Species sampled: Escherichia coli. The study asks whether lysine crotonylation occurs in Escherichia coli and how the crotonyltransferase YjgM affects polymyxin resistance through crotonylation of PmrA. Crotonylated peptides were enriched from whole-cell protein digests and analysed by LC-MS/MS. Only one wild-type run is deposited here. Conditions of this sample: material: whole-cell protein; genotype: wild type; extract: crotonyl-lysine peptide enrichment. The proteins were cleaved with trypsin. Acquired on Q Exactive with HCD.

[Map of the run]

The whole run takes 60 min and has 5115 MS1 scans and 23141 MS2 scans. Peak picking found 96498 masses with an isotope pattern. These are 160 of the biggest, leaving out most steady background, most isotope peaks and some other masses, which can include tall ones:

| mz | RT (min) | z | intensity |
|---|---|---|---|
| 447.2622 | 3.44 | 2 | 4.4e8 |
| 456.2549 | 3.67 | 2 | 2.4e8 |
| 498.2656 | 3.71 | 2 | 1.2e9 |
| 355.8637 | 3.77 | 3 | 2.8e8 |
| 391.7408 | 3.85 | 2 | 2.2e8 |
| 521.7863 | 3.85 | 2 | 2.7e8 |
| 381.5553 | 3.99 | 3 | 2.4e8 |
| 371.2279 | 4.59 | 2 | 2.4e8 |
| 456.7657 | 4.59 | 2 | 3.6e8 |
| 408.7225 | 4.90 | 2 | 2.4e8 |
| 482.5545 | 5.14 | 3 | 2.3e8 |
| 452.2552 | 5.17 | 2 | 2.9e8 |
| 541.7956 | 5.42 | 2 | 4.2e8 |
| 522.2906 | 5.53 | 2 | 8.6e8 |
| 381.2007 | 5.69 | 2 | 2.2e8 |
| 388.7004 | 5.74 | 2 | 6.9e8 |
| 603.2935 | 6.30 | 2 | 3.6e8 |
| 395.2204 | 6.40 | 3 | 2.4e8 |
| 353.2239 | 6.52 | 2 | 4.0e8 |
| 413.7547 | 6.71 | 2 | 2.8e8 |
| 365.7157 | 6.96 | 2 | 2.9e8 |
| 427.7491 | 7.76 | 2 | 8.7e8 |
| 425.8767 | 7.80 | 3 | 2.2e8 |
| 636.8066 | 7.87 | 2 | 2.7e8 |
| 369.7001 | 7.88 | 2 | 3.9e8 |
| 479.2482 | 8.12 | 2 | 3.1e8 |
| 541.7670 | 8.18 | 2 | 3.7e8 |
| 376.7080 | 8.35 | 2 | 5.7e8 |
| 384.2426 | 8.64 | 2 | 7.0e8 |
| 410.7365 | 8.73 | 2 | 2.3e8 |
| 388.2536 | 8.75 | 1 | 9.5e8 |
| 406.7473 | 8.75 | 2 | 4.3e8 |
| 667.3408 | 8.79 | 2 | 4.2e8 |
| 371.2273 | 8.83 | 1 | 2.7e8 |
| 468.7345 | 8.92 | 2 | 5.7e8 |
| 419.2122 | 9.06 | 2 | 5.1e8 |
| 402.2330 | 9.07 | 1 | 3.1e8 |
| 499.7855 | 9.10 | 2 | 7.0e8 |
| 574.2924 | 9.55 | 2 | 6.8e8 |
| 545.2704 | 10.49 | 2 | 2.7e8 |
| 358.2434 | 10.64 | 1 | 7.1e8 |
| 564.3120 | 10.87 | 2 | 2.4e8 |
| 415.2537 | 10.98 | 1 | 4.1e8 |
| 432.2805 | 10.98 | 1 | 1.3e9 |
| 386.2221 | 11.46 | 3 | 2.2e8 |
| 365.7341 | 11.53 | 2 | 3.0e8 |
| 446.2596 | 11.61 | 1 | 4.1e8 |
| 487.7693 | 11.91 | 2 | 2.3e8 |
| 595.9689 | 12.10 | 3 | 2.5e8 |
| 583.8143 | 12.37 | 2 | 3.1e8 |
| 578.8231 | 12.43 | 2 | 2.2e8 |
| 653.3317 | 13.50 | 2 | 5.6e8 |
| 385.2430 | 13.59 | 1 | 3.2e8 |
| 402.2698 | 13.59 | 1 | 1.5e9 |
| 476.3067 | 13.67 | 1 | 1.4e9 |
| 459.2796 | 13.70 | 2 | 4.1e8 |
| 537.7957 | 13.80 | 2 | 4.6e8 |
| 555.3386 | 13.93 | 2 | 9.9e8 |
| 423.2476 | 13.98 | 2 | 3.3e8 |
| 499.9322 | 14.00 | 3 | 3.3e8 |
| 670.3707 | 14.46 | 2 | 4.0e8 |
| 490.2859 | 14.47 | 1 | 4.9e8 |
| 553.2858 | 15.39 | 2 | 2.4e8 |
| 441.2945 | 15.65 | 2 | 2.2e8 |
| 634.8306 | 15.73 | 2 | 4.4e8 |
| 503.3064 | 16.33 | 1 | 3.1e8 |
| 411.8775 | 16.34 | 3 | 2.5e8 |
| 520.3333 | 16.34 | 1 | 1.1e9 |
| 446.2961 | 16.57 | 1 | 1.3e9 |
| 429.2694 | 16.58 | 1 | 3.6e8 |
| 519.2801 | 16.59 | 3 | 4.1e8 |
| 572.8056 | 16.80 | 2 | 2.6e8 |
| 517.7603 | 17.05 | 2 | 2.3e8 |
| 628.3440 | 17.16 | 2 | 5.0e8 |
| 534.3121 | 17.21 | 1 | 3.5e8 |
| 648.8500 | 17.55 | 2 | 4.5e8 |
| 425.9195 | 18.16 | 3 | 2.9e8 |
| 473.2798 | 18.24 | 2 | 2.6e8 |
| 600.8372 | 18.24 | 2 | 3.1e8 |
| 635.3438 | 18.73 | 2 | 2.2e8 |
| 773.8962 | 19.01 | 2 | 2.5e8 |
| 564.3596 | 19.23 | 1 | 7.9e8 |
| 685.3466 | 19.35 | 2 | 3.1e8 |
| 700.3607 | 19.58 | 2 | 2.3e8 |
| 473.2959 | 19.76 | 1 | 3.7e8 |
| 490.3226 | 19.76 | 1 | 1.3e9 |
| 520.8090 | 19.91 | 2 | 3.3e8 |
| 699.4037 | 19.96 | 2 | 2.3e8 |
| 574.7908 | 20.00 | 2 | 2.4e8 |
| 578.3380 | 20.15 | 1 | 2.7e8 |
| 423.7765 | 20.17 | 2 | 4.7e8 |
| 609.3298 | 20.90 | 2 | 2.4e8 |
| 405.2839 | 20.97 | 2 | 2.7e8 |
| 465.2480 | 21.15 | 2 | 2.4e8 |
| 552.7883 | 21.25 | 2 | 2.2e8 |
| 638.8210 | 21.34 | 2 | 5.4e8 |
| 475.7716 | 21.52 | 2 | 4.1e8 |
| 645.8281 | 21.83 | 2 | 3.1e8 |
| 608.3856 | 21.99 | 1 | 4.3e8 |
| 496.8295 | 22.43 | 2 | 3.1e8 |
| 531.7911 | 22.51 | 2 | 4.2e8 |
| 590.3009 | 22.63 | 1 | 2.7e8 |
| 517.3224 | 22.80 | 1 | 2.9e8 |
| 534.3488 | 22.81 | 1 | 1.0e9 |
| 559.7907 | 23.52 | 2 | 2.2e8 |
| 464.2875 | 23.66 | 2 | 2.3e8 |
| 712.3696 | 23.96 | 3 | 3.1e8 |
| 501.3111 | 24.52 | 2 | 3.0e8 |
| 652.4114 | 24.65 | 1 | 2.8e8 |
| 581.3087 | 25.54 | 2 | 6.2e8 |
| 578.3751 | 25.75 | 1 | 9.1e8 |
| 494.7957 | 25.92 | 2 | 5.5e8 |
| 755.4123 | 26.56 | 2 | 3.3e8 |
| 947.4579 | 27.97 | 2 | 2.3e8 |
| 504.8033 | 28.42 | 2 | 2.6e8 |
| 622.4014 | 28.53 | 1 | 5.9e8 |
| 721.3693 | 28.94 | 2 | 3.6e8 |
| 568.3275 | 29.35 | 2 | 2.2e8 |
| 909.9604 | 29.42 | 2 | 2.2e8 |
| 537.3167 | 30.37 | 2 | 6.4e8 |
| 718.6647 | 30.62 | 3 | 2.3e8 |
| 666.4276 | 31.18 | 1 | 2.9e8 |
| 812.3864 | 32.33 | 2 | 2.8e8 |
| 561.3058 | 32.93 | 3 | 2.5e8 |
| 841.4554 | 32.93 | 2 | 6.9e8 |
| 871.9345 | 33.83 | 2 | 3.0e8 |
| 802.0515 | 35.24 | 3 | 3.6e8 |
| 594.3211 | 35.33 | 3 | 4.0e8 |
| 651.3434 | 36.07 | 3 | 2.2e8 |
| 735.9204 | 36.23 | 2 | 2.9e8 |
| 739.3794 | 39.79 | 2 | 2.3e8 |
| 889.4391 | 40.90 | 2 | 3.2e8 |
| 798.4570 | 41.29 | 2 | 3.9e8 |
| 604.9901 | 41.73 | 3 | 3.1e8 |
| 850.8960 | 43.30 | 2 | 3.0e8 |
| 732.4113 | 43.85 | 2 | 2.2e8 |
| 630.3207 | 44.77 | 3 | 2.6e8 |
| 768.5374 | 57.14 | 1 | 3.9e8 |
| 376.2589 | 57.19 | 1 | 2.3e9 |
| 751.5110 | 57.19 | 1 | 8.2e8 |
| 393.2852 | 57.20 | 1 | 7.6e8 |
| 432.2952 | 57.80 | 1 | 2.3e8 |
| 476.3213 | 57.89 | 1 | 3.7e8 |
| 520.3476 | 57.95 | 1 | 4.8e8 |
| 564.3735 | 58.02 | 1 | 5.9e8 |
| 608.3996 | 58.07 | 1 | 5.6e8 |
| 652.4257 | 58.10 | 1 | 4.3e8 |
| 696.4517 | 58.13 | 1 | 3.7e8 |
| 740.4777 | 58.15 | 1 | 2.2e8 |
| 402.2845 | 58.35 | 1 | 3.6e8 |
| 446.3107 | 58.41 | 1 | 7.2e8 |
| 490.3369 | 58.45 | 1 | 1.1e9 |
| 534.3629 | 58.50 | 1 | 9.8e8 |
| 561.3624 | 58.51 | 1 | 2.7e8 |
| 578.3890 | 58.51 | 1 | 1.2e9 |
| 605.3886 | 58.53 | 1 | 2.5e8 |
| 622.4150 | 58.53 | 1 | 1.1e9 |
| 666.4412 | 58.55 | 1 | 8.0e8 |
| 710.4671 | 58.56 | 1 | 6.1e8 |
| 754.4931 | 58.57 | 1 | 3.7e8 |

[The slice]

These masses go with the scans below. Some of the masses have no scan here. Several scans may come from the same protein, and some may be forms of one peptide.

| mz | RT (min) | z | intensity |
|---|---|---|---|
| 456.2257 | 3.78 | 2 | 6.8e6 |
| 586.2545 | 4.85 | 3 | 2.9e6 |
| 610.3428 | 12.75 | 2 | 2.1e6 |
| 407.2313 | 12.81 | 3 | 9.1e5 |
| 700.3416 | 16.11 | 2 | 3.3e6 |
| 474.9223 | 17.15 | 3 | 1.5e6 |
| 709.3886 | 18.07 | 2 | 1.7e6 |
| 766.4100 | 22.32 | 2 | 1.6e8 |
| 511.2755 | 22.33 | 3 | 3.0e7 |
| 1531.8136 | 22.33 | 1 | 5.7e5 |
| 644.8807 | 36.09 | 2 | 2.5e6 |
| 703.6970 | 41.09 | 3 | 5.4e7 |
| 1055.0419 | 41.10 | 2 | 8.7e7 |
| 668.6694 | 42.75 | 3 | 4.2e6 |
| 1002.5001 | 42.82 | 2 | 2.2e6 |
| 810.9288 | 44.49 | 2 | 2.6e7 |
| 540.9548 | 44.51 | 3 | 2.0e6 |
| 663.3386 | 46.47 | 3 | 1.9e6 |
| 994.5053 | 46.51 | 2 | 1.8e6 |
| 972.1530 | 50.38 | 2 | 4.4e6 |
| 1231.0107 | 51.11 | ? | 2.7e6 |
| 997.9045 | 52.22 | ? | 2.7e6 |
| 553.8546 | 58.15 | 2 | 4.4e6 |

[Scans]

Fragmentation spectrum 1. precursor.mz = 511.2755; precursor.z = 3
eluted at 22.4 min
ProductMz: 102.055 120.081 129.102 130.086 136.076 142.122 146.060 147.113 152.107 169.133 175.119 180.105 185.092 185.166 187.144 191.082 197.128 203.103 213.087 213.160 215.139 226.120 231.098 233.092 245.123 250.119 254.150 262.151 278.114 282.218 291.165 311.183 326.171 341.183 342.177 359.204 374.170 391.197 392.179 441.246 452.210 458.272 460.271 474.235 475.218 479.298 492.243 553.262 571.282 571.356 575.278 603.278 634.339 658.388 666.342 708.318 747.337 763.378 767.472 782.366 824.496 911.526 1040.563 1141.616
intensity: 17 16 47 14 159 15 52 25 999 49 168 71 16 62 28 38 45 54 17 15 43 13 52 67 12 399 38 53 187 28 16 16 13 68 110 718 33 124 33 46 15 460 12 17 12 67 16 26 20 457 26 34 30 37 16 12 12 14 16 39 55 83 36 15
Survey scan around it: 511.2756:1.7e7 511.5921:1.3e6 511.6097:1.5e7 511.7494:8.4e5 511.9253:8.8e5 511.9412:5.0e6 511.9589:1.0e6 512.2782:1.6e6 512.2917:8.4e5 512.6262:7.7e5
Matches:
1. NYITESGK[+68.0262]IVPSR (near certain)
Fragment matches:
mz,ion
359.204,y3
458.272,y4
571.356,y5
250.119,a2
278.114,b2
175.119,y1
136.076,immonium Y
391.197,b3
342.177,y3-NH3
911.526,y8
180.105,y3++
341.183,internal-SGK[+68.0262]
185.166,internal-IV-CO
824.496,y7
203.103,internal-TE-CO
262.151,y2
231.098,internal-TE
169.133,internal-VP-CO
441.246,y4-NH3
197.128,internal-VP
215.139,internal-IT
254.150,internal-GK[+68.0262]
1040.563,y9
603.278,b5-H2O
374.170,b3-NH3
187.144,internal-IT-CO
474.235,b4-H2O
102.055,immonium E
213.087,internal-TE-H2O
767.472,y6
185.092,internal-PS
492.243,b4
1141.616,y10
213.160,internal-IV
708.318,b6
747.337,b7-H2O
245.123,y2-NH3
475.218,b4-NH3

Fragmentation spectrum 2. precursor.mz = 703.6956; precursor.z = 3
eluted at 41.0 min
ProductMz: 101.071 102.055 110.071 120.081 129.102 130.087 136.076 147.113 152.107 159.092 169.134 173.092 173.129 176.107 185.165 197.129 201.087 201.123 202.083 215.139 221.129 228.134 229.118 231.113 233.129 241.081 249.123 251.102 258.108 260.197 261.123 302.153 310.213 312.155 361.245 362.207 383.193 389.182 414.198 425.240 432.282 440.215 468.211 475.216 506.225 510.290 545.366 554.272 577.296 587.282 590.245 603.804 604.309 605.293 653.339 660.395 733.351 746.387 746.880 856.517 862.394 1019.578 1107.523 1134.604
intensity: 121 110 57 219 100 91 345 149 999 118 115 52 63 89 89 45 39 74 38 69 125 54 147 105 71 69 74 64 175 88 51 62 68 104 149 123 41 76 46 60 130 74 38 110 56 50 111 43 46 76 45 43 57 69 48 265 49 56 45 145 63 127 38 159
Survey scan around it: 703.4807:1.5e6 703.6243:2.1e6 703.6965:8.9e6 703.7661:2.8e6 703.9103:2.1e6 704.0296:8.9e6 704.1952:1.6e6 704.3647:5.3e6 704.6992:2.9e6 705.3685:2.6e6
Matches:
1. FTAEGVQEIDYK[+68.0262]DIATLK (near certain)
Fragment matches:
mz,ion
136.076,immonium Y
660.395,y6
120.081,immonium F
258.108,internal-QE
1134.604,y9
147.113,y1
361.245,y3
229.118,internal-ID
856.517,y7
432.282,y4
1019.578,y8
221.129,a2
101.071,immonium Q
545.366,y5
475.216,internal-DYK[+68.0262]
102.055,immonium E
231.113,b2-H2O
312.155,internal-K[+68.0262]D
129.102,y1-H2O
130.087,y1-NH3
260.197,y2
587.282,b6-H2O
249.123,b2
201.123,internal-ID-CO
215.139,internal-TL
605.293,b6
862.394,b8
302.153,b3-H2O
425.240,internal-K[+68.0262]DI
506.225,b5
228.134,internal-VQ
173.092,internal-TA
510.290,y8++
733.351,b7
577.296,a6
414.198,internal-EGVQ
197.129,internal-TL-H2O
590.245,internal-DYK[+68.0262]D
201.087,internal-AE

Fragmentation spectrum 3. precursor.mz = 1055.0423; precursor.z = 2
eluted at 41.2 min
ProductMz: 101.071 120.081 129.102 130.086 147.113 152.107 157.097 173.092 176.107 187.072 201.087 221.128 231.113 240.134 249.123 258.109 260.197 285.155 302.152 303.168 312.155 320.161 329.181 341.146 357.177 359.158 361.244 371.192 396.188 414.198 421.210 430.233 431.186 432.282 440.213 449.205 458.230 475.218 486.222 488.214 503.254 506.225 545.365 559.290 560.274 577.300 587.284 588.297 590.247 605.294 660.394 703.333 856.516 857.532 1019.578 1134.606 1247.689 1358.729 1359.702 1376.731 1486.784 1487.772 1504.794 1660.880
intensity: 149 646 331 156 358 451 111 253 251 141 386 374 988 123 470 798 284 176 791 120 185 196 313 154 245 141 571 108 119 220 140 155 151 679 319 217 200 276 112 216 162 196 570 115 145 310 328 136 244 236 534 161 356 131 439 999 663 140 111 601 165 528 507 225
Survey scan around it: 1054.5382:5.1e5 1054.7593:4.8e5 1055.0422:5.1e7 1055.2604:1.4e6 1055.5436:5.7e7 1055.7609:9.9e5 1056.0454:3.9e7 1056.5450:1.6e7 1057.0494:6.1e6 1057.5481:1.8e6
Same neutral mass as scan 2, at another charge and at about the same time. Shared peaks include scan 2's y2, y3, y4, y5, y6, y7, y8 and y9.
Matches:
1. FTAEGVQEIDYK[+68.0262]DIATLK (near certain)
Fragment matches:
mz,ion
1134.606,y9
231.113,b2-H2O
258.109,internal-QE
302.152,b3-H2O
432.282,y4
1247.689,y10
120.081,immonium F
1376.731,y11
361.244,y3
545.365,y5
660.394,y6
1487.772,y12-NH3
1504.794,y12
249.123,b2
1019.578,y8
201.087,internal-AE
221.128,a2
147.113,y1
856.516,y7
129.102,y1-H2O
587.284,b6-H2O
577.300,a6
260.197,y2
475.218,internal-DYK[+68.0262]
173.092,internal-TA
357.177,internal-VQE
590.247,internal-DYK[+68.0262]D
605.294,b6
1660.880,y14
414.198,internal-EGVQ
449.205,b4
488.214,b5-H2O
506.225,b5
320.161,b3
312.155,internal-K[+68.0262]D
285.155,internal-GVQ
1486.784,y12-H2O
130.086,y1-NH3
101.071,immonium Q
187.072,internal-EG
359.158,internal-TAEG
1358.729,y11-H2O
421.210,a4
559.290,y9-NH3++
486.222,internal-QEID
157.097,internal-GV
1359.702,y11-NH3
371.192,internal-QEI

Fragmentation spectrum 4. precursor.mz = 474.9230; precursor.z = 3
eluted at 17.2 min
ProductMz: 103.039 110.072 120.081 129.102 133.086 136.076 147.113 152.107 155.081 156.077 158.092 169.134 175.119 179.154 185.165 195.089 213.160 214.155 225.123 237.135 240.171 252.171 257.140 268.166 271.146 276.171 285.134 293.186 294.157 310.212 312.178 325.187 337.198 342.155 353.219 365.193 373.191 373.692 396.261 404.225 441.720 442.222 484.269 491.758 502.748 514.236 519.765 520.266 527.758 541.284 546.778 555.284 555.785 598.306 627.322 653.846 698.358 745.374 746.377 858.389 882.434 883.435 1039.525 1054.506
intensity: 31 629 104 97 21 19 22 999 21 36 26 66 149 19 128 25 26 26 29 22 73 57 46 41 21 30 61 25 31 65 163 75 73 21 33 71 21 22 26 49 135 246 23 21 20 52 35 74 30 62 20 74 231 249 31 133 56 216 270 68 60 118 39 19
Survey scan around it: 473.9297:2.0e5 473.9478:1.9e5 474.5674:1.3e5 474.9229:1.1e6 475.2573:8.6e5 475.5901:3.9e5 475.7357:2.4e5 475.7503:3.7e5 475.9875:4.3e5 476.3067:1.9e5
Matches:
1. VIGVK[+68.0262]C[+57.0215]AISDHR (near certain)
Fragment matches:
mz,ion
110.072,immonium H
312.178,y2
175.119,y1
185.165,a2
858.389,y7
541.284,internal-K[+68.0262]C[+57.0215]AI
252.171,b3-H2O
698.358,y6
514.236,y4
353.219,internal-GVK[+68.0262]
627.322,y5
527.758,y8++
158.092,y1-NH3
213.160,b2
1054.506,y8

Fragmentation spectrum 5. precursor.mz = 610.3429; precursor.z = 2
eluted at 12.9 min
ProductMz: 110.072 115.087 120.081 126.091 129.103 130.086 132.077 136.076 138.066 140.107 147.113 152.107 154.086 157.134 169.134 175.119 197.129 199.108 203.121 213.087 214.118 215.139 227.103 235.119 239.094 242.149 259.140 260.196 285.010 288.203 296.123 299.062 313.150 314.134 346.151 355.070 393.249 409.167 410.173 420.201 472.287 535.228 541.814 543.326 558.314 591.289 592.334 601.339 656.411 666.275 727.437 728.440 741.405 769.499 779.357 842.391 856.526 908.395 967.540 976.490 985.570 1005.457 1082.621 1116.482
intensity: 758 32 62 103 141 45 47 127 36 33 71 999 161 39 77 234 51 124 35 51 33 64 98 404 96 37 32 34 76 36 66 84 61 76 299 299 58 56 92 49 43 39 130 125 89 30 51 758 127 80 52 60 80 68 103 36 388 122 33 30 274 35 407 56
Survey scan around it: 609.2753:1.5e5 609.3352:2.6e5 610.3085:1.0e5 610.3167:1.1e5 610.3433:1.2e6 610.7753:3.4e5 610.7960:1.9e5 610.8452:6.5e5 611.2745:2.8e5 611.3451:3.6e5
Matches:
1. HPESLLAK[+68.0262]TR (near certain)
Fragment matches:
mz,ion
110.072,immonium H
601.339,precursor-H2O++
1082.621,y9
235.119,b2
856.526,y7
346.151,b3-H2O
985.570,y8
175.119,y1
541.814,y9++
656.411,y5
543.326,y4
199.108,internal-PE-CO
227.103,internal-PE
314.134,internal-PES
769.499,y6
296.123,internal-PES-H2O
472.287,y3
259.140,y2-NH3

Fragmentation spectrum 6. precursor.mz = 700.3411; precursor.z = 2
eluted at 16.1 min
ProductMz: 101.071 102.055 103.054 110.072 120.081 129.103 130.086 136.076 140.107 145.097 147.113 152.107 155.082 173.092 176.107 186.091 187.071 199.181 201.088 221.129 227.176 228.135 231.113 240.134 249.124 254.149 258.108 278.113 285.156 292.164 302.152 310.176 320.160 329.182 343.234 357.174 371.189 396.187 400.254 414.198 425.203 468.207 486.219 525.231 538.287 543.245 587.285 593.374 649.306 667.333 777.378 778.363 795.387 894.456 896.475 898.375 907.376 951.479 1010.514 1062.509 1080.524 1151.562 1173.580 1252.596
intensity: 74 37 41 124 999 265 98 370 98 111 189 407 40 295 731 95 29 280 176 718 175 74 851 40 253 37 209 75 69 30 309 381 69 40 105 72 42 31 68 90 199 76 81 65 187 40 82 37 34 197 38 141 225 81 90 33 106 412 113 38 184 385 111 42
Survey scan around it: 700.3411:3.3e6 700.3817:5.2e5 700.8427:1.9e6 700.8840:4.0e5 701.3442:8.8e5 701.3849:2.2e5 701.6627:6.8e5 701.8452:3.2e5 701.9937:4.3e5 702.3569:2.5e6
Relative to scan 2, the neutral mass is about 709.40 Da lighter. Shared peaks include scan 2's b2 and y1. Moved by the same mass: that scan's y8 to 310.176 (y2 here), y9 to 425.203 (y3 here).
Matches:
1. FTAEGVQEIDYK (near certain)
Fragment matches:
mz,ion
120.081,immonium F
231.113,b2-H2O
221.129,a2
951.479,y8
1151.562,y10
310.176,y2
136.076,immonium Y
302.152,b3-H2O
173.092,internal-TA
129.103,y1-H2O
249.124,b2
795.387,y6
258.108,internal-QE
425.203,y3
667.333,y5
147.113,y1
538.287,y4
1080.524,y9
201.088,internal-AE
778.363,y6-NH3
145.097,internal-TA-CO
130.086,y1-NH3
414.198,internal-EGVQ
587.285,b6-H2O
486.219,internal-QEID
894.456,y7
228.135,internal-VQ
101.071,immonium Q
357.174,internal-VQE
285.156,internal-GVQ
320.160,b3
1252.596,y11
155.082,internal-TA-H2O
777.378,y6-H2O
1062.509,y9-H2O
102.055,immonium E
292.164,a3
187.071,internal-EG

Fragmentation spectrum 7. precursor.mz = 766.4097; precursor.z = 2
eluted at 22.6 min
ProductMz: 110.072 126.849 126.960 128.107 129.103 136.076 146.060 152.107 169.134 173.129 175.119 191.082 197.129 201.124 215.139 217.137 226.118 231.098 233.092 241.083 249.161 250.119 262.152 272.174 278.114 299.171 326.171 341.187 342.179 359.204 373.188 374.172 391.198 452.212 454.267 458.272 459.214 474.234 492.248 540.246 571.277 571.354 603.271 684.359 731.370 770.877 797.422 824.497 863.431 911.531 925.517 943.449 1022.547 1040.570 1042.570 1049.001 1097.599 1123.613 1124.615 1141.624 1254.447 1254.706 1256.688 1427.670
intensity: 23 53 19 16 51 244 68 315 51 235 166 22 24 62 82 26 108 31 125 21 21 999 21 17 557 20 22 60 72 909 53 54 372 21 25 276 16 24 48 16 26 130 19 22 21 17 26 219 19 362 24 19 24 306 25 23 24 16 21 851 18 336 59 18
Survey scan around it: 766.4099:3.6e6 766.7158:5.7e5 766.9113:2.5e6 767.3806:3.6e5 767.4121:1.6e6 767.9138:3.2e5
The same neutral mass as scan 1, in a different charge state and at about the same time. Recurring here: that scan's y2, y3, y4, y5, y7, y8, y9 and y10.
Matches:
1. NYITESGK[+68.0262]IVPSR (near certain)
Fragment matches:
mz,ion
250.119,a2
359.204,y3
1141.624,y10
278.114,b2
391.198,b3
911.531,y8
1254.706,y11
1040.570,y9
458.272,y4
136.076,immonium Y
824.497,y7
175.119,y1
571.354,y5
215.139,internal-IT
342.179,y3-NH3
374.172,b3-NH3
373.188,b3-H2O
169.134,internal-VP-CO
492.248,b4
231.098,internal-TE
454.267,internal-SGK[+68.0262]I
474.234,b4-H2O
197.129,internal-VP
1124.615,y10-H2O M+1
262.152,y2
943.449,b8-H2O
1123.613,y10-H2O

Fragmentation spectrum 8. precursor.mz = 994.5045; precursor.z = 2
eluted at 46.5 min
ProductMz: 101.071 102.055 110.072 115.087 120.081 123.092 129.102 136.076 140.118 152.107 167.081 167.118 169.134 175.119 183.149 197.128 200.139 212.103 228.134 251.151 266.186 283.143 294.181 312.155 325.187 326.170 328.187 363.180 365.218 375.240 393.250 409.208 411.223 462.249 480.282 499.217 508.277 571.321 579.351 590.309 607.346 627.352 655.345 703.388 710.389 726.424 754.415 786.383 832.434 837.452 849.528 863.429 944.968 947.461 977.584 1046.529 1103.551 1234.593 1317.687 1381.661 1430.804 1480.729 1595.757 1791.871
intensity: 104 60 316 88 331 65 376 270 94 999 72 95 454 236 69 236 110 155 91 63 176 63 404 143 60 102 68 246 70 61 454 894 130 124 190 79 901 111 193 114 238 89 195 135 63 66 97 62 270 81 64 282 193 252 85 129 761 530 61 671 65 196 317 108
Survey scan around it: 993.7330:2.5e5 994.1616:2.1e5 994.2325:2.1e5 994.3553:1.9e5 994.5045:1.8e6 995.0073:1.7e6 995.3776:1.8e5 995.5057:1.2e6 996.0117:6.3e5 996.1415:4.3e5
Matches:
1. VPK[+68.0262]DVFMGVDELQVGMR (near certain)
Fragment matches:
mz,ion
508.277,b4
409.208,internal-PK[+68.0262]D
1103.551,y10
1381.661,y12
1234.593,y11
169.134,a2
393.250,b3
294.181,internal-PK[+68.0262]
120.081,immonium F
1595.757,y14
832.434,y7
947.461,y8
363.180,y3
607.346,b5
175.119,y1
197.128,b2
1480.729,y13
655.345,internal-PK[+68.0262]DVF
579.351,a5
944.968,y16++
480.282,a4
266.186,internal-PK[+68.0262]-CO
312.155,internal-K[+68.0262]D
703.388,y6
411.223,internal-K[+68.0262]DV
1046.529,y9
462.249,y4
590.309,y5
200.139,internal-QV-CO
1791.871,y15
101.071,immonium Q
754.415,b6
228.134,internal-QV
786.383,internal-PK[+68.0262]DVFM
375.240,b3-H2O
102.055,immonium E

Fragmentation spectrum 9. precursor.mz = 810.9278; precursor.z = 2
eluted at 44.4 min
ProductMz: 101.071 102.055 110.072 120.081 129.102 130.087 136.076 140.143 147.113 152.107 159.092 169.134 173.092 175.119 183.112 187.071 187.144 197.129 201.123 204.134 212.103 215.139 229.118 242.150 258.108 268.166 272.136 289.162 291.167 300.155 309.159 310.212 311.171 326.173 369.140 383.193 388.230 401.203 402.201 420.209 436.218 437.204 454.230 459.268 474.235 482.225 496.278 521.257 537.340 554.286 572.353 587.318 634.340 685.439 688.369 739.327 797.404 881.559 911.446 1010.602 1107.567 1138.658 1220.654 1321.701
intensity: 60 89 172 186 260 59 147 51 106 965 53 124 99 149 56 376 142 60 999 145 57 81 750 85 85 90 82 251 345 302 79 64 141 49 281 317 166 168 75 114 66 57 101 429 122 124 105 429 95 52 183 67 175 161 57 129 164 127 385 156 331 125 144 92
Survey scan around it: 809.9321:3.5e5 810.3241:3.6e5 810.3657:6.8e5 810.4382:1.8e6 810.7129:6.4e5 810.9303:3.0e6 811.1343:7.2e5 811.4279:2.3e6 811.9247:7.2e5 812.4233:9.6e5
Matches:
1. DIATLK[+68.0262]NYITESGK (near certain)
Fragment matches:
mz,ion
201.123,a2
229.118,b2
521.257,y5
911.446,y8
291.167,y3
1107.567,y9
383.193,b4-H2O
300.155,b3
129.102,y1-H2O
634.340,y6
401.203,b4
797.404,y7
136.076,immonium Y
204.134,y2
1220.654,y10
187.144,internal-TL-CO
311.171,internal-K[+68.0262]N
474.235,internal-K[+68.0262]NY
420.209,y4
147.113,y1
496.278,b5-H2O
173.092,internal-AT
1321.701,y11
102.055,immonium E
215.139,internal-TL
402.201,y4-H2O
587.318,internal-LK[+68.0262]NY
310.212,internal-LK[+68.0262]
197.129,internal-TL-H2O
130.087,y1-NH3
554.286,y9++

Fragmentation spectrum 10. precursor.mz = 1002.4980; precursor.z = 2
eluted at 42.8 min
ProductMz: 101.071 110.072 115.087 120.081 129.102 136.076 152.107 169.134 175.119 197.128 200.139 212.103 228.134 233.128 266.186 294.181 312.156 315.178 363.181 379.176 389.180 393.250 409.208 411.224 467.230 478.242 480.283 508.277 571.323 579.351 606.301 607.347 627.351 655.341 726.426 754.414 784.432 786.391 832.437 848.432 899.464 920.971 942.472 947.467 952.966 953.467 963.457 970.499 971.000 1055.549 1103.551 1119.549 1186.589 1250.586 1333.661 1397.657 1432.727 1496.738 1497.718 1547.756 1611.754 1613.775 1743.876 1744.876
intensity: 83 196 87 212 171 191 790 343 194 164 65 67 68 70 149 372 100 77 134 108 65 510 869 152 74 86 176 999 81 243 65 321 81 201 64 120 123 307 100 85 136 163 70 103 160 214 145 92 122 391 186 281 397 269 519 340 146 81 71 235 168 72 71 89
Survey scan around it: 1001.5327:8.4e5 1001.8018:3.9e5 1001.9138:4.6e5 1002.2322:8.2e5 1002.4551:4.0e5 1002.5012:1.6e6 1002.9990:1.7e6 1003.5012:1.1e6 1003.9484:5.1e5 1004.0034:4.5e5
Relative to scan 8, the neutral mass is about 15.99 Da heavier. Recurring here: that scan's b2, b3, b4, b5, b6 and y1. Moved by the same mass: scan 8's y3 to 379.176, y4 to 478.242, y5 to 606.301, y7 to 848.432, y8 to 963.457.
Matches:
1. VPK[+68.0262]DVFMGVDELQVGM[+15.9949]R (near certain)
Fragment matches:
mz,ion
508.277,b4
409.208,internal-PK[+68.0262]D
1333.661,y12-CH4SO
393.250,b3
1186.589,y11-CH4SO
1055.549,y10-CH4SO
169.134,a2
1397.657,y12
607.347,b5
786.391,internal-PK[+68.0262]DVFM
1119.549,y10
1250.586,y11
579.351,a5
1547.756,y14-CH4SO
953.467,y16++ M+1
120.081,immonium F
175.119,y1
480.283,a4
1611.754,y14
197.128,b2
920.971,y16-CH4SO++
952.966,y16++
411.224,internal-K[+68.0262]DV
1432.727,y13-CH4SO
963.457,y8
899.464,y8-CH4SO
784.432,y7-CH4SO
971.000,precursor-CH4SO++ M+1
754.414,b6
379.176,y3
970.499,precursor-CH4SO++
1744.876,y15-CH4SO M+1
478.242,y4
848.432,y7
101.071,immonium Q
1496.738,y13
315.178,y3-CH4SO
1743.876,y15-CH4SO
942.472,b8
606.301,y5

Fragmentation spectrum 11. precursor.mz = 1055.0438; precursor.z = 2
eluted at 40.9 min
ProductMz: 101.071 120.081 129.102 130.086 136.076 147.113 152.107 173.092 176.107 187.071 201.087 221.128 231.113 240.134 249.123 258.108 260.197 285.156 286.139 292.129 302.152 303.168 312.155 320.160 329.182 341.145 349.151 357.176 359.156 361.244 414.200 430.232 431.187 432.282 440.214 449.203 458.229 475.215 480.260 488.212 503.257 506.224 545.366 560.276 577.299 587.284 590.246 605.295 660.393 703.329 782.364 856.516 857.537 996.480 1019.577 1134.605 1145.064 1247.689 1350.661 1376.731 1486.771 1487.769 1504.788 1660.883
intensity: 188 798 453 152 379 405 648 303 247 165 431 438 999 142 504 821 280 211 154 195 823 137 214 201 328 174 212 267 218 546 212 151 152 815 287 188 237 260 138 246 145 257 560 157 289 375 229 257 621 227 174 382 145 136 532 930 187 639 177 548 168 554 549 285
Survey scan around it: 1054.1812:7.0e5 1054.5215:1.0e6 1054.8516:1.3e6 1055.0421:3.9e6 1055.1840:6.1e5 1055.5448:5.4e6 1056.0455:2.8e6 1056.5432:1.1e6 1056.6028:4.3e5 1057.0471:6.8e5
The same precursor as scan 3 and at about the same time. The peaks in common include scan 3's y6, y7, y8, y9, y10, y11, y12 and y14.
Matches:
1. FTAEGVQEIDYK[+68.0262]DIATLK (near certain)
Fragment matches:
mz,ion
231.113,b2-H2O
1134.605,y9
302.152,b3-H2O
258.108,internal-QE
432.282,y4
120.081,immonium F
1247.689,y10
660.393,y6
545.366,y5
1487.769,y12-NH3
1504.788,y12
1376.731,y11
361.244,y3
1019.577,y8
249.123,b2
129.102,y1-H2O
221.128,a2
201.087,internal-AE
147.113,y1
856.516,y7
136.076,immonium Y
587.284,b6-H2O
173.092,internal-TA
577.299,a6
1660.883,y14
260.197,y2
357.176,internal-VQE
475.215,internal-DYK[+68.0262]
506.224,b5
605.295,b6
488.212,b5-H2O
590.246,internal-DYK[+68.0262]D
359.156,internal-TAEG
312.155,internal-K[+68.0262]D
414.200,internal-EGVQ
285.156,internal-GVQ
320.160,b3
101.071,immonium Q
449.203,b4
1486.771,y12-H2O
187.071,internal-EG
286.139,internal-EGV
130.086,y1-NH3

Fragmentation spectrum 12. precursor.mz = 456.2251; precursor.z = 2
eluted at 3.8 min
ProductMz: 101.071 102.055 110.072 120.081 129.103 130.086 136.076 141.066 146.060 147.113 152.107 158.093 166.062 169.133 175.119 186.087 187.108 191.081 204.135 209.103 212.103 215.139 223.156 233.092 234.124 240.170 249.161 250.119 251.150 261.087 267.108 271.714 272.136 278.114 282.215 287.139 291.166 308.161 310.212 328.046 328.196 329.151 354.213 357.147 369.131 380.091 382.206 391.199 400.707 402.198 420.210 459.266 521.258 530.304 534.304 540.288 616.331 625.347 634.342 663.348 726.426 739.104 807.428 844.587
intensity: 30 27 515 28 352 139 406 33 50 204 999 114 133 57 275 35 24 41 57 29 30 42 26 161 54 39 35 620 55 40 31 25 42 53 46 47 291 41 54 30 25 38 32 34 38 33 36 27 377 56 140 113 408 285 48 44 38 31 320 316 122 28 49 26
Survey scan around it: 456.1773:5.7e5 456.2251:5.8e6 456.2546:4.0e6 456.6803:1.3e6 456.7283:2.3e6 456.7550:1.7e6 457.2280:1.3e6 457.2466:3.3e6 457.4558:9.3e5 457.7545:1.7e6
Against scan 1, this peptide measures about 620.37 Da lighter. Recurring here: scan 1's b2 and b3. Shifted by that mass: that scan's y10 to 521.258 (y5 here).
Matches:
1. NYITESGK (near certain)
Fragment matches:
mz,ion
250.119,a2
521.258,y5
136.076,immonium Y
129.103,y1-H2O
634.342,y6
291.166,y3
147.113,y1
420.210,y4
130.086,y1-NH3
204.135,y2
402.198,y4-H2O
278.114,b2
261.087,b2-NH3
616.331,y6-H2O
102.055,immonium E
391.199,b3
187.108,y2-NH3

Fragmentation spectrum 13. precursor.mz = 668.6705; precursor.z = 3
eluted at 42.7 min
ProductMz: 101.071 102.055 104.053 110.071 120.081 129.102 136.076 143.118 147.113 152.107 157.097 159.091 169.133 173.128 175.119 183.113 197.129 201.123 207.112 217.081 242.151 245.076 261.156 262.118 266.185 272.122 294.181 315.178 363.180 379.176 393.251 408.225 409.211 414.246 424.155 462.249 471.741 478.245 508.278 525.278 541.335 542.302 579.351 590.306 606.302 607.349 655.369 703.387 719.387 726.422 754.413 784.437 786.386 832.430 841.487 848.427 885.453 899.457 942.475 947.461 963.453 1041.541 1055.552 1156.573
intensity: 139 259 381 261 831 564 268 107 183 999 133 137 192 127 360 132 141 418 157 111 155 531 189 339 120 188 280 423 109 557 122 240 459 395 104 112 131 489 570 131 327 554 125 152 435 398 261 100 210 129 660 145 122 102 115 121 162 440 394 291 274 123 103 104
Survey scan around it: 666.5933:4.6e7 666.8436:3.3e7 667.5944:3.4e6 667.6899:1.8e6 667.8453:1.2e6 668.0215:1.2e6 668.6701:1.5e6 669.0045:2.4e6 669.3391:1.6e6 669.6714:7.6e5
The same neutral mass as scan 10, at another charge and at about the same time. The peaks in common include scan 10's b6, b8, y1, y3, y4, y5, y7 and y8.
Matches:
1. VPK[+68.0262]DVFMGVDELQVGM[+15.9949]R (very likely)
2. PVK[+68.0262]DVFMGVDELQVGM[+15.9949]R (long shot)
Fragment matches, taking the likeliest candidate:
mz,ion
120.081,immonium F
754.413,b6
508.278,b4
379.176,y3
542.302,y5-CH4SO
478.245,y4
409.211,internal-PK[+68.0262]D
899.457,y8-CH4SO
606.302,y5
315.178,y3-CH4SO
607.349,b5
414.246,y4-CH4SO
942.475,b8
104.053,immonium M
175.119,y1
963.453,y8
102.055,immonium E
719.387,y6
169.133,a2
272.122,internal-GVD
885.453,b7
197.129,b2
101.071,immonium Q
471.741,b8++
726.422,a6
579.351,a5
1041.541,b9
786.386,internal-PK[+68.0262]DVFM
393.251,b3
848.427,y7
1156.573,b10
1055.552,y10-CH4SO

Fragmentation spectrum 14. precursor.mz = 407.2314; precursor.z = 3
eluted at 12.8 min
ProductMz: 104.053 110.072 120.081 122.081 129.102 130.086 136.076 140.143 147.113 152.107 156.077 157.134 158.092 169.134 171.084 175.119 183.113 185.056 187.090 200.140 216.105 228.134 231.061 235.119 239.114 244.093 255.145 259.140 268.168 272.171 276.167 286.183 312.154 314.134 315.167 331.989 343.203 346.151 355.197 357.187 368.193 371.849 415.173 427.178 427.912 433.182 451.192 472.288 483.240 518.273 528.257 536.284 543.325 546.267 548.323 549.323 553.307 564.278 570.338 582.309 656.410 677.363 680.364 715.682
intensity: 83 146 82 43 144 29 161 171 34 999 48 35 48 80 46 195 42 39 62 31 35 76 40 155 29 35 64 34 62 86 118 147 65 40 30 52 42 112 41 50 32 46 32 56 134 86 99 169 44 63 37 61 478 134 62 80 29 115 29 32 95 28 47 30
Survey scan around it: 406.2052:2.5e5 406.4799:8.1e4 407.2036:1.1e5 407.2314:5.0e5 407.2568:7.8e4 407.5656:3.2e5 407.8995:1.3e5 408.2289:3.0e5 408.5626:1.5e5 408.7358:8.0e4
The same neutral mass as scan 5, at another charge and at about the same time. The peaks in common include that scan's b2, y1, y3, y4 and y5.
Matches:
1. HPESLLAK[+68.0262]TR (near certain)
Fragment matches:
mz,ion
543.325,y4
175.119,y1
472.288,y3
235.119,b2
110.072,immonium H
546.267,b5-H2O
276.167,y2
564.278,b5
346.151,b3-H2O
451.192,b4
656.410,y5
433.182,b4-H2O
228.134,y3-NH3++
536.284,a5
158.092,y1-NH3
314.134,internal-PES
259.140,y2-NH3
677.363,b6

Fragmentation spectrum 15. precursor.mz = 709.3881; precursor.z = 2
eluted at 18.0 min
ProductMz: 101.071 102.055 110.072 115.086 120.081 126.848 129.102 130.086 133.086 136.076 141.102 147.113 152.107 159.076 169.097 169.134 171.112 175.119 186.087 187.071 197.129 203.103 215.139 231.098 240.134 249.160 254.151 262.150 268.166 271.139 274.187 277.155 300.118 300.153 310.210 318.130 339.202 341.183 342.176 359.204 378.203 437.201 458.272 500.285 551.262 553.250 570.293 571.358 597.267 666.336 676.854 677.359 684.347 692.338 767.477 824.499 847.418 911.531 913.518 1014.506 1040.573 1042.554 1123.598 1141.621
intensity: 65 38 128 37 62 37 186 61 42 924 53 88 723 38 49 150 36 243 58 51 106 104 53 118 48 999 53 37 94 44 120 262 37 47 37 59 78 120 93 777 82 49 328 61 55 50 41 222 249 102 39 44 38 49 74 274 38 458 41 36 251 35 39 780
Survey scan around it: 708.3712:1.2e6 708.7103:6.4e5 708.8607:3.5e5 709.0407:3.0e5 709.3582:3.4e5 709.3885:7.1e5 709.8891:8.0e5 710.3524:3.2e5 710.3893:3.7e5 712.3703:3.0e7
Against scan 1, the neutral mass is about 114.04 Da lighter. Shared peaks include that scan's y3, y4, y5, y6, y7, y8, y9 and y10. Moved by the same mass: that scan's b3 to 277.155 (b2 here), b4 to 378.203 (b3 here).
Matches:
1. YITESGK[+68.0262]IVPSR (very likely)
Fragment matches:
mz,ion
249.160,a2
136.076,immonium Y
1141.621,y10
359.204,y3
911.531,y8
458.272,y4
824.499,y7
277.155,b2
1040.573,y9
175.119,y1
571.358,y5
169.134,internal-VP-CO
341.183,internal-SGK[+68.0262]
231.098,internal-TE
197.129,internal-VP
203.103,internal-TE-CO
342.176,y3-NH3
378.203,b3
767.477,y6
318.130,internal-TES
254.151,internal-GK[+68.0262]
215.139,internal-IT
102.055,immonium E
847.418,b7
310.210,internal-K[+68.0262]I
300.118,internal-TES-H2O
262.150,y2
1042.554,b9-NH3

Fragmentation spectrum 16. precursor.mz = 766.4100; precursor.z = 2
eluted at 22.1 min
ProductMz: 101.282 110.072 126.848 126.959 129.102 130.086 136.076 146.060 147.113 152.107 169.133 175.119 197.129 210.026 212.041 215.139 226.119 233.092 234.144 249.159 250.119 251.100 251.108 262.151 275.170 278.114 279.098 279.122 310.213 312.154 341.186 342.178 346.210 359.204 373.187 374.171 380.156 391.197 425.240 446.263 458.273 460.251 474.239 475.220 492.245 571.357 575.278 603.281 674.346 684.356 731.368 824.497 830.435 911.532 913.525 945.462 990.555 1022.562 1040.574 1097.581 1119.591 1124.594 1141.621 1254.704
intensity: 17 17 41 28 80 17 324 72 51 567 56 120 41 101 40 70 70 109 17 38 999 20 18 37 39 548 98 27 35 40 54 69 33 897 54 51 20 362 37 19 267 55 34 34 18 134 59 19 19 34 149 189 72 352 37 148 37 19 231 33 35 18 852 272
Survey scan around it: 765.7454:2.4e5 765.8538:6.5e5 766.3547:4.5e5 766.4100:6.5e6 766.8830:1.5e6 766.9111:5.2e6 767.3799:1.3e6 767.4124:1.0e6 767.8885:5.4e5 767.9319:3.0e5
Same precursor as scan 7. Recurring here: that scan's y3, y4, y5, y7, y8, y9, y10 and y11.
Matches:
1. NYITESGK[+68.0262]IVPSR (near certain)
Fragment matches:
mz,ion
250.119,a2
359.204,y3
1141.621,y10
278.114,b2
391.197,b3
911.532,y8
136.076,immonium Y
1254.704,y11
458.273,y4
1040.574,y9
824.497,y7
571.357,y5
175.119,y1
215.139,internal-IT
342.178,y3-NH3
169.133,internal-VP-CO
373.187,b3-H2O
374.171,b3-NH3
197.129,internal-VP
262.151,y2
310.213,internal-K[+68.0262]I
475.220,b4-NH3
474.239,b4-H2O
1022.562,y9-H2O
603.281,b5-H2O
492.245,b4
1124.594,y10-NH3

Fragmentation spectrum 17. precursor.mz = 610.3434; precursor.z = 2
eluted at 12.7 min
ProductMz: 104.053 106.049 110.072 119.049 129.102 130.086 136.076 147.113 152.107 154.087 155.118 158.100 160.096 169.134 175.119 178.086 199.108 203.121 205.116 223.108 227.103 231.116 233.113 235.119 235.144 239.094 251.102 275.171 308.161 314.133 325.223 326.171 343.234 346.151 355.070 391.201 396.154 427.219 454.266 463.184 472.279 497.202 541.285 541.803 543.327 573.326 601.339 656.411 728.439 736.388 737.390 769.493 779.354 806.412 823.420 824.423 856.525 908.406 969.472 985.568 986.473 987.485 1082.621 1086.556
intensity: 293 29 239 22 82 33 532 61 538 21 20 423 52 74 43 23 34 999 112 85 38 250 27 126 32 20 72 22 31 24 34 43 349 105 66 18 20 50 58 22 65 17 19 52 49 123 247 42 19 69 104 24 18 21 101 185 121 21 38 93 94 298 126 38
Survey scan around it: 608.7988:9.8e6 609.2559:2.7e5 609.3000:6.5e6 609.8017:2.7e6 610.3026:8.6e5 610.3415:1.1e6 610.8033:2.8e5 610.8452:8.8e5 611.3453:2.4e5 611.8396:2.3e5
Same neutral mass as scan 14, at another charge and at about the same time. The peaks in common include scan 14's b2, y1, y4 and y5.
Matches:
1. HPESLLAK[+68.0262]TR (near certain)
Fragment matches:
mz,ion
601.339,precursor-H2O++
110.072,immonium H
1082.621,y9
235.119,b2
856.525,y7
346.151,b3-H2O
985.568,y8
543.327,y4
175.119,y1
656.411,y5
769.493,y6

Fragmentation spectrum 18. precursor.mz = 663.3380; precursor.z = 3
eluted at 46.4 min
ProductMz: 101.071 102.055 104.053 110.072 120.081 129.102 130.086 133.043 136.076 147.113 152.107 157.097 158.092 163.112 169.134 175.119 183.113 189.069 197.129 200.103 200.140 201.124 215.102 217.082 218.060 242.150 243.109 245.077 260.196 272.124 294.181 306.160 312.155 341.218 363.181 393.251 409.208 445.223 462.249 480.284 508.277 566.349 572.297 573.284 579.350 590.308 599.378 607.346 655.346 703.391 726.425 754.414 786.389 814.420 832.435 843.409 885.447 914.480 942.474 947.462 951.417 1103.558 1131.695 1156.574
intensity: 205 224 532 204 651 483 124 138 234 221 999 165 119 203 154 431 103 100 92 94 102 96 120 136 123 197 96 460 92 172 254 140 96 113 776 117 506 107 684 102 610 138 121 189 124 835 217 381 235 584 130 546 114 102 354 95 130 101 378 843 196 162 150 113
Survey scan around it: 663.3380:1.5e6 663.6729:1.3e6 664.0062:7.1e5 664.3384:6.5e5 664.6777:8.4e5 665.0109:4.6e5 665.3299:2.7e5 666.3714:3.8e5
Same neutral mass as scan 8, in a different charge state and at about the same time. Shared peaks include that scan's y1, y3, y4, y5, y6, y7, y8 and y10.
Matches:
1. VPK[+68.0262]DVFMGVDELQVGMR (near certain)
Fragment matches:
mz,ion
947.462,y8
590.308,y5
363.181,y3
462.249,y4
120.081,immonium F
508.277,b4
703.391,y6
754.414,b6
104.053,immonium M
409.208,internal-PK[+68.0262]D
129.102,internal-GV-CO
245.077,internal-DE
175.119,y1
607.346,b5
942.474,b8
832.435,y7
294.181,internal-PK[+68.0262]
655.346,internal-PK[+68.0262]DVF
102.055,immonium E
101.071,immonium Q
242.150,internal-LQ
573.284,y5-NH3
272.124,internal-GVD
157.097,internal-GV
1103.558,y10
169.134,a2
306.160,y2
217.082,internal-DE-CO
885.447,b7
579.350,a5
215.102,internal-DV
158.092,y1-NH3
393.251,b3
786.389,internal-PK[+68.0262]DVFM
341.218,internal-LQV
1156.574,b10
445.223,y4-NH3
480.284,a4
814.420,y7-H2O
914.480,a8
189.069,internal-MG
312.155,internal-K[+68.0262]D
197.129,b2

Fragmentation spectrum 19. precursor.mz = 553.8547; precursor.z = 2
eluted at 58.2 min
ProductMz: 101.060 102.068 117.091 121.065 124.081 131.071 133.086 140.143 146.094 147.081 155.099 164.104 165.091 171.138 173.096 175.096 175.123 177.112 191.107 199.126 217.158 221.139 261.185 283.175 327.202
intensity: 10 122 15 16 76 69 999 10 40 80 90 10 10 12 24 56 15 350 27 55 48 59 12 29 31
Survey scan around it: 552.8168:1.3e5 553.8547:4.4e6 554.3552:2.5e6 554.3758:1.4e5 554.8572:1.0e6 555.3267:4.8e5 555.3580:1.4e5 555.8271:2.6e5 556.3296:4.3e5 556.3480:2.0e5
Matches: no reliable match

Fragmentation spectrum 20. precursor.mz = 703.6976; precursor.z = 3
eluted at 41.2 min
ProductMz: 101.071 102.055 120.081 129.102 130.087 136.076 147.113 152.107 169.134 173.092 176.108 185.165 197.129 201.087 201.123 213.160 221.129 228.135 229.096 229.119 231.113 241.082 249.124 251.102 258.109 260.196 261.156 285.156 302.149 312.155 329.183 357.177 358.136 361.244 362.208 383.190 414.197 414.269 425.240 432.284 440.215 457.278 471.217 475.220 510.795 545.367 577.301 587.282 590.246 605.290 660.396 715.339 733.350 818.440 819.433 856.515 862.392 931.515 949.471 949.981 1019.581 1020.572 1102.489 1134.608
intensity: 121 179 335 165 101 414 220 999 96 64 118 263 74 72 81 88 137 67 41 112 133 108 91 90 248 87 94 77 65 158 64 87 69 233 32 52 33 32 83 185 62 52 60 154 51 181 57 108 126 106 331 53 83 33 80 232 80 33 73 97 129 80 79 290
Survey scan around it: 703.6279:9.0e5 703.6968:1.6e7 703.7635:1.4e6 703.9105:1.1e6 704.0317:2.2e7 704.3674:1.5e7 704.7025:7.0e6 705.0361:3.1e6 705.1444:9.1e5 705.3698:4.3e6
The same neutral mass as scan 3, at another charge and at about the same time. Shared peaks include that scan's y2, y3, y4, y5, y6, y7, y8 and y9.
Matches:
1. FTAEGVQEIDYK[+68.0262]DIATLK (near certain)
Fragment matches:
mz,ion
136.076,immonium Y
120.081,immonium F
660.396,y6
1134.608,y9
258.109,internal-QE
361.244,y3
856.515,y7
147.113,y1
432.284,y4
545.367,y5
102.055,immonium E
129.102,y1-H2O
312.155,internal-K[+68.0262]D
475.220,internal-DYK[+68.0262]
221.129,a2
231.113,b2-H2O
1019.581,y8
590.246,internal-DYK[+68.0262]D
101.071,immonium Q
229.119,internal-ID
587.282,b6-H2O
605.290,b6
130.087,y1-NH3
249.124,b2
357.177,internal-VQE
260.196,y2
733.350,b7
425.240,internal-K[+68.0262]DI
201.123,internal-ID-CO
862.392,b8
285.156,internal-GVQ
201.087,internal-AE
228.135,internal-VQ
302.149,b3-H2O
173.092,internal-TA
577.301,a6
715.339,b7-H2O
414.197,internal-EGVQ
414.269,y4-H2O

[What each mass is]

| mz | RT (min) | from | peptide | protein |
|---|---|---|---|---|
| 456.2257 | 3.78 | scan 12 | NYITESGK | rpsR |
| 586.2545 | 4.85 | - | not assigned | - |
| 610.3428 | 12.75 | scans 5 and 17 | HPESLLAK[+68.0262]TR | iadA |
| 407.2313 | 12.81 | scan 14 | HPESLLAK[+68.0262]TR | iadA |
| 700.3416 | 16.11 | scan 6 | FTAEGVQEIDYK | rpsR |
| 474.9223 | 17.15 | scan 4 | VIGVK[+68.0262]C[+57.0215]AISDHR | iadA |
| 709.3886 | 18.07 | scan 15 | YITESGK[+68.0262]IVPSR | rpsR |
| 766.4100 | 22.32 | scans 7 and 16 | NYITESGK[+68.0262]IVPSR | rpsR |
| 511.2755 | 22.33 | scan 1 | NYITESGK[+68.0262]IVPSR | rpsR |
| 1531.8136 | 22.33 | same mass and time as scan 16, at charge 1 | NYITESGK[+68.0262]IVPSR | rpsR |
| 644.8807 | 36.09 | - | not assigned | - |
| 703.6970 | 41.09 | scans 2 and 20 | FTAEGVQEIDYK[+68.0262]DIATLK | rpsR |
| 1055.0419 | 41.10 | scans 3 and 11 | FTAEGVQEIDYK[+68.0262]DIATLK | rpsR |
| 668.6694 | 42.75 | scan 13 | VPK[+68.0262]DVFMGVDELQVGM[+15.9949]R | slyD |
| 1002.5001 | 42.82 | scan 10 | VPK[+68.0262]DVFMGVDELQVGM[+15.9949]R | slyD |
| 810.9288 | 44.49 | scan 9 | DIATLK[+68.0262]NYITESGK | rpsR |
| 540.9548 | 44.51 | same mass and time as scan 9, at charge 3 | DIATLK[+68.0262]NYITESGK | rpsR |
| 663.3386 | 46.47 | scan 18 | VPK[+68.0262]DVFMGVDELQVGMR | slyD |
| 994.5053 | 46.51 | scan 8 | VPK[+68.0262]DVFMGVDELQVGMR | slyD |
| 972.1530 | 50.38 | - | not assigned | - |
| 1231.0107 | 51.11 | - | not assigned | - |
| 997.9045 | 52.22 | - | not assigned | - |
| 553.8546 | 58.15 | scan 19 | not assigned | - |

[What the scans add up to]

- Scans 1, 2, 3, 6, 7, 9, 11, 12, 15, 16 and 20: 6 peptides of Small ribosomal subunit protein bS18 (rpsR, P0A7T9). These scans cover residues 13-43 of its 75 residues.
- Scans 4, 5, 14 and 17: 2 peptides of Isoaspartyl dipeptidase (iadA, P39377). These scans cover residues 112-121 and 158-169 of its 390 residues.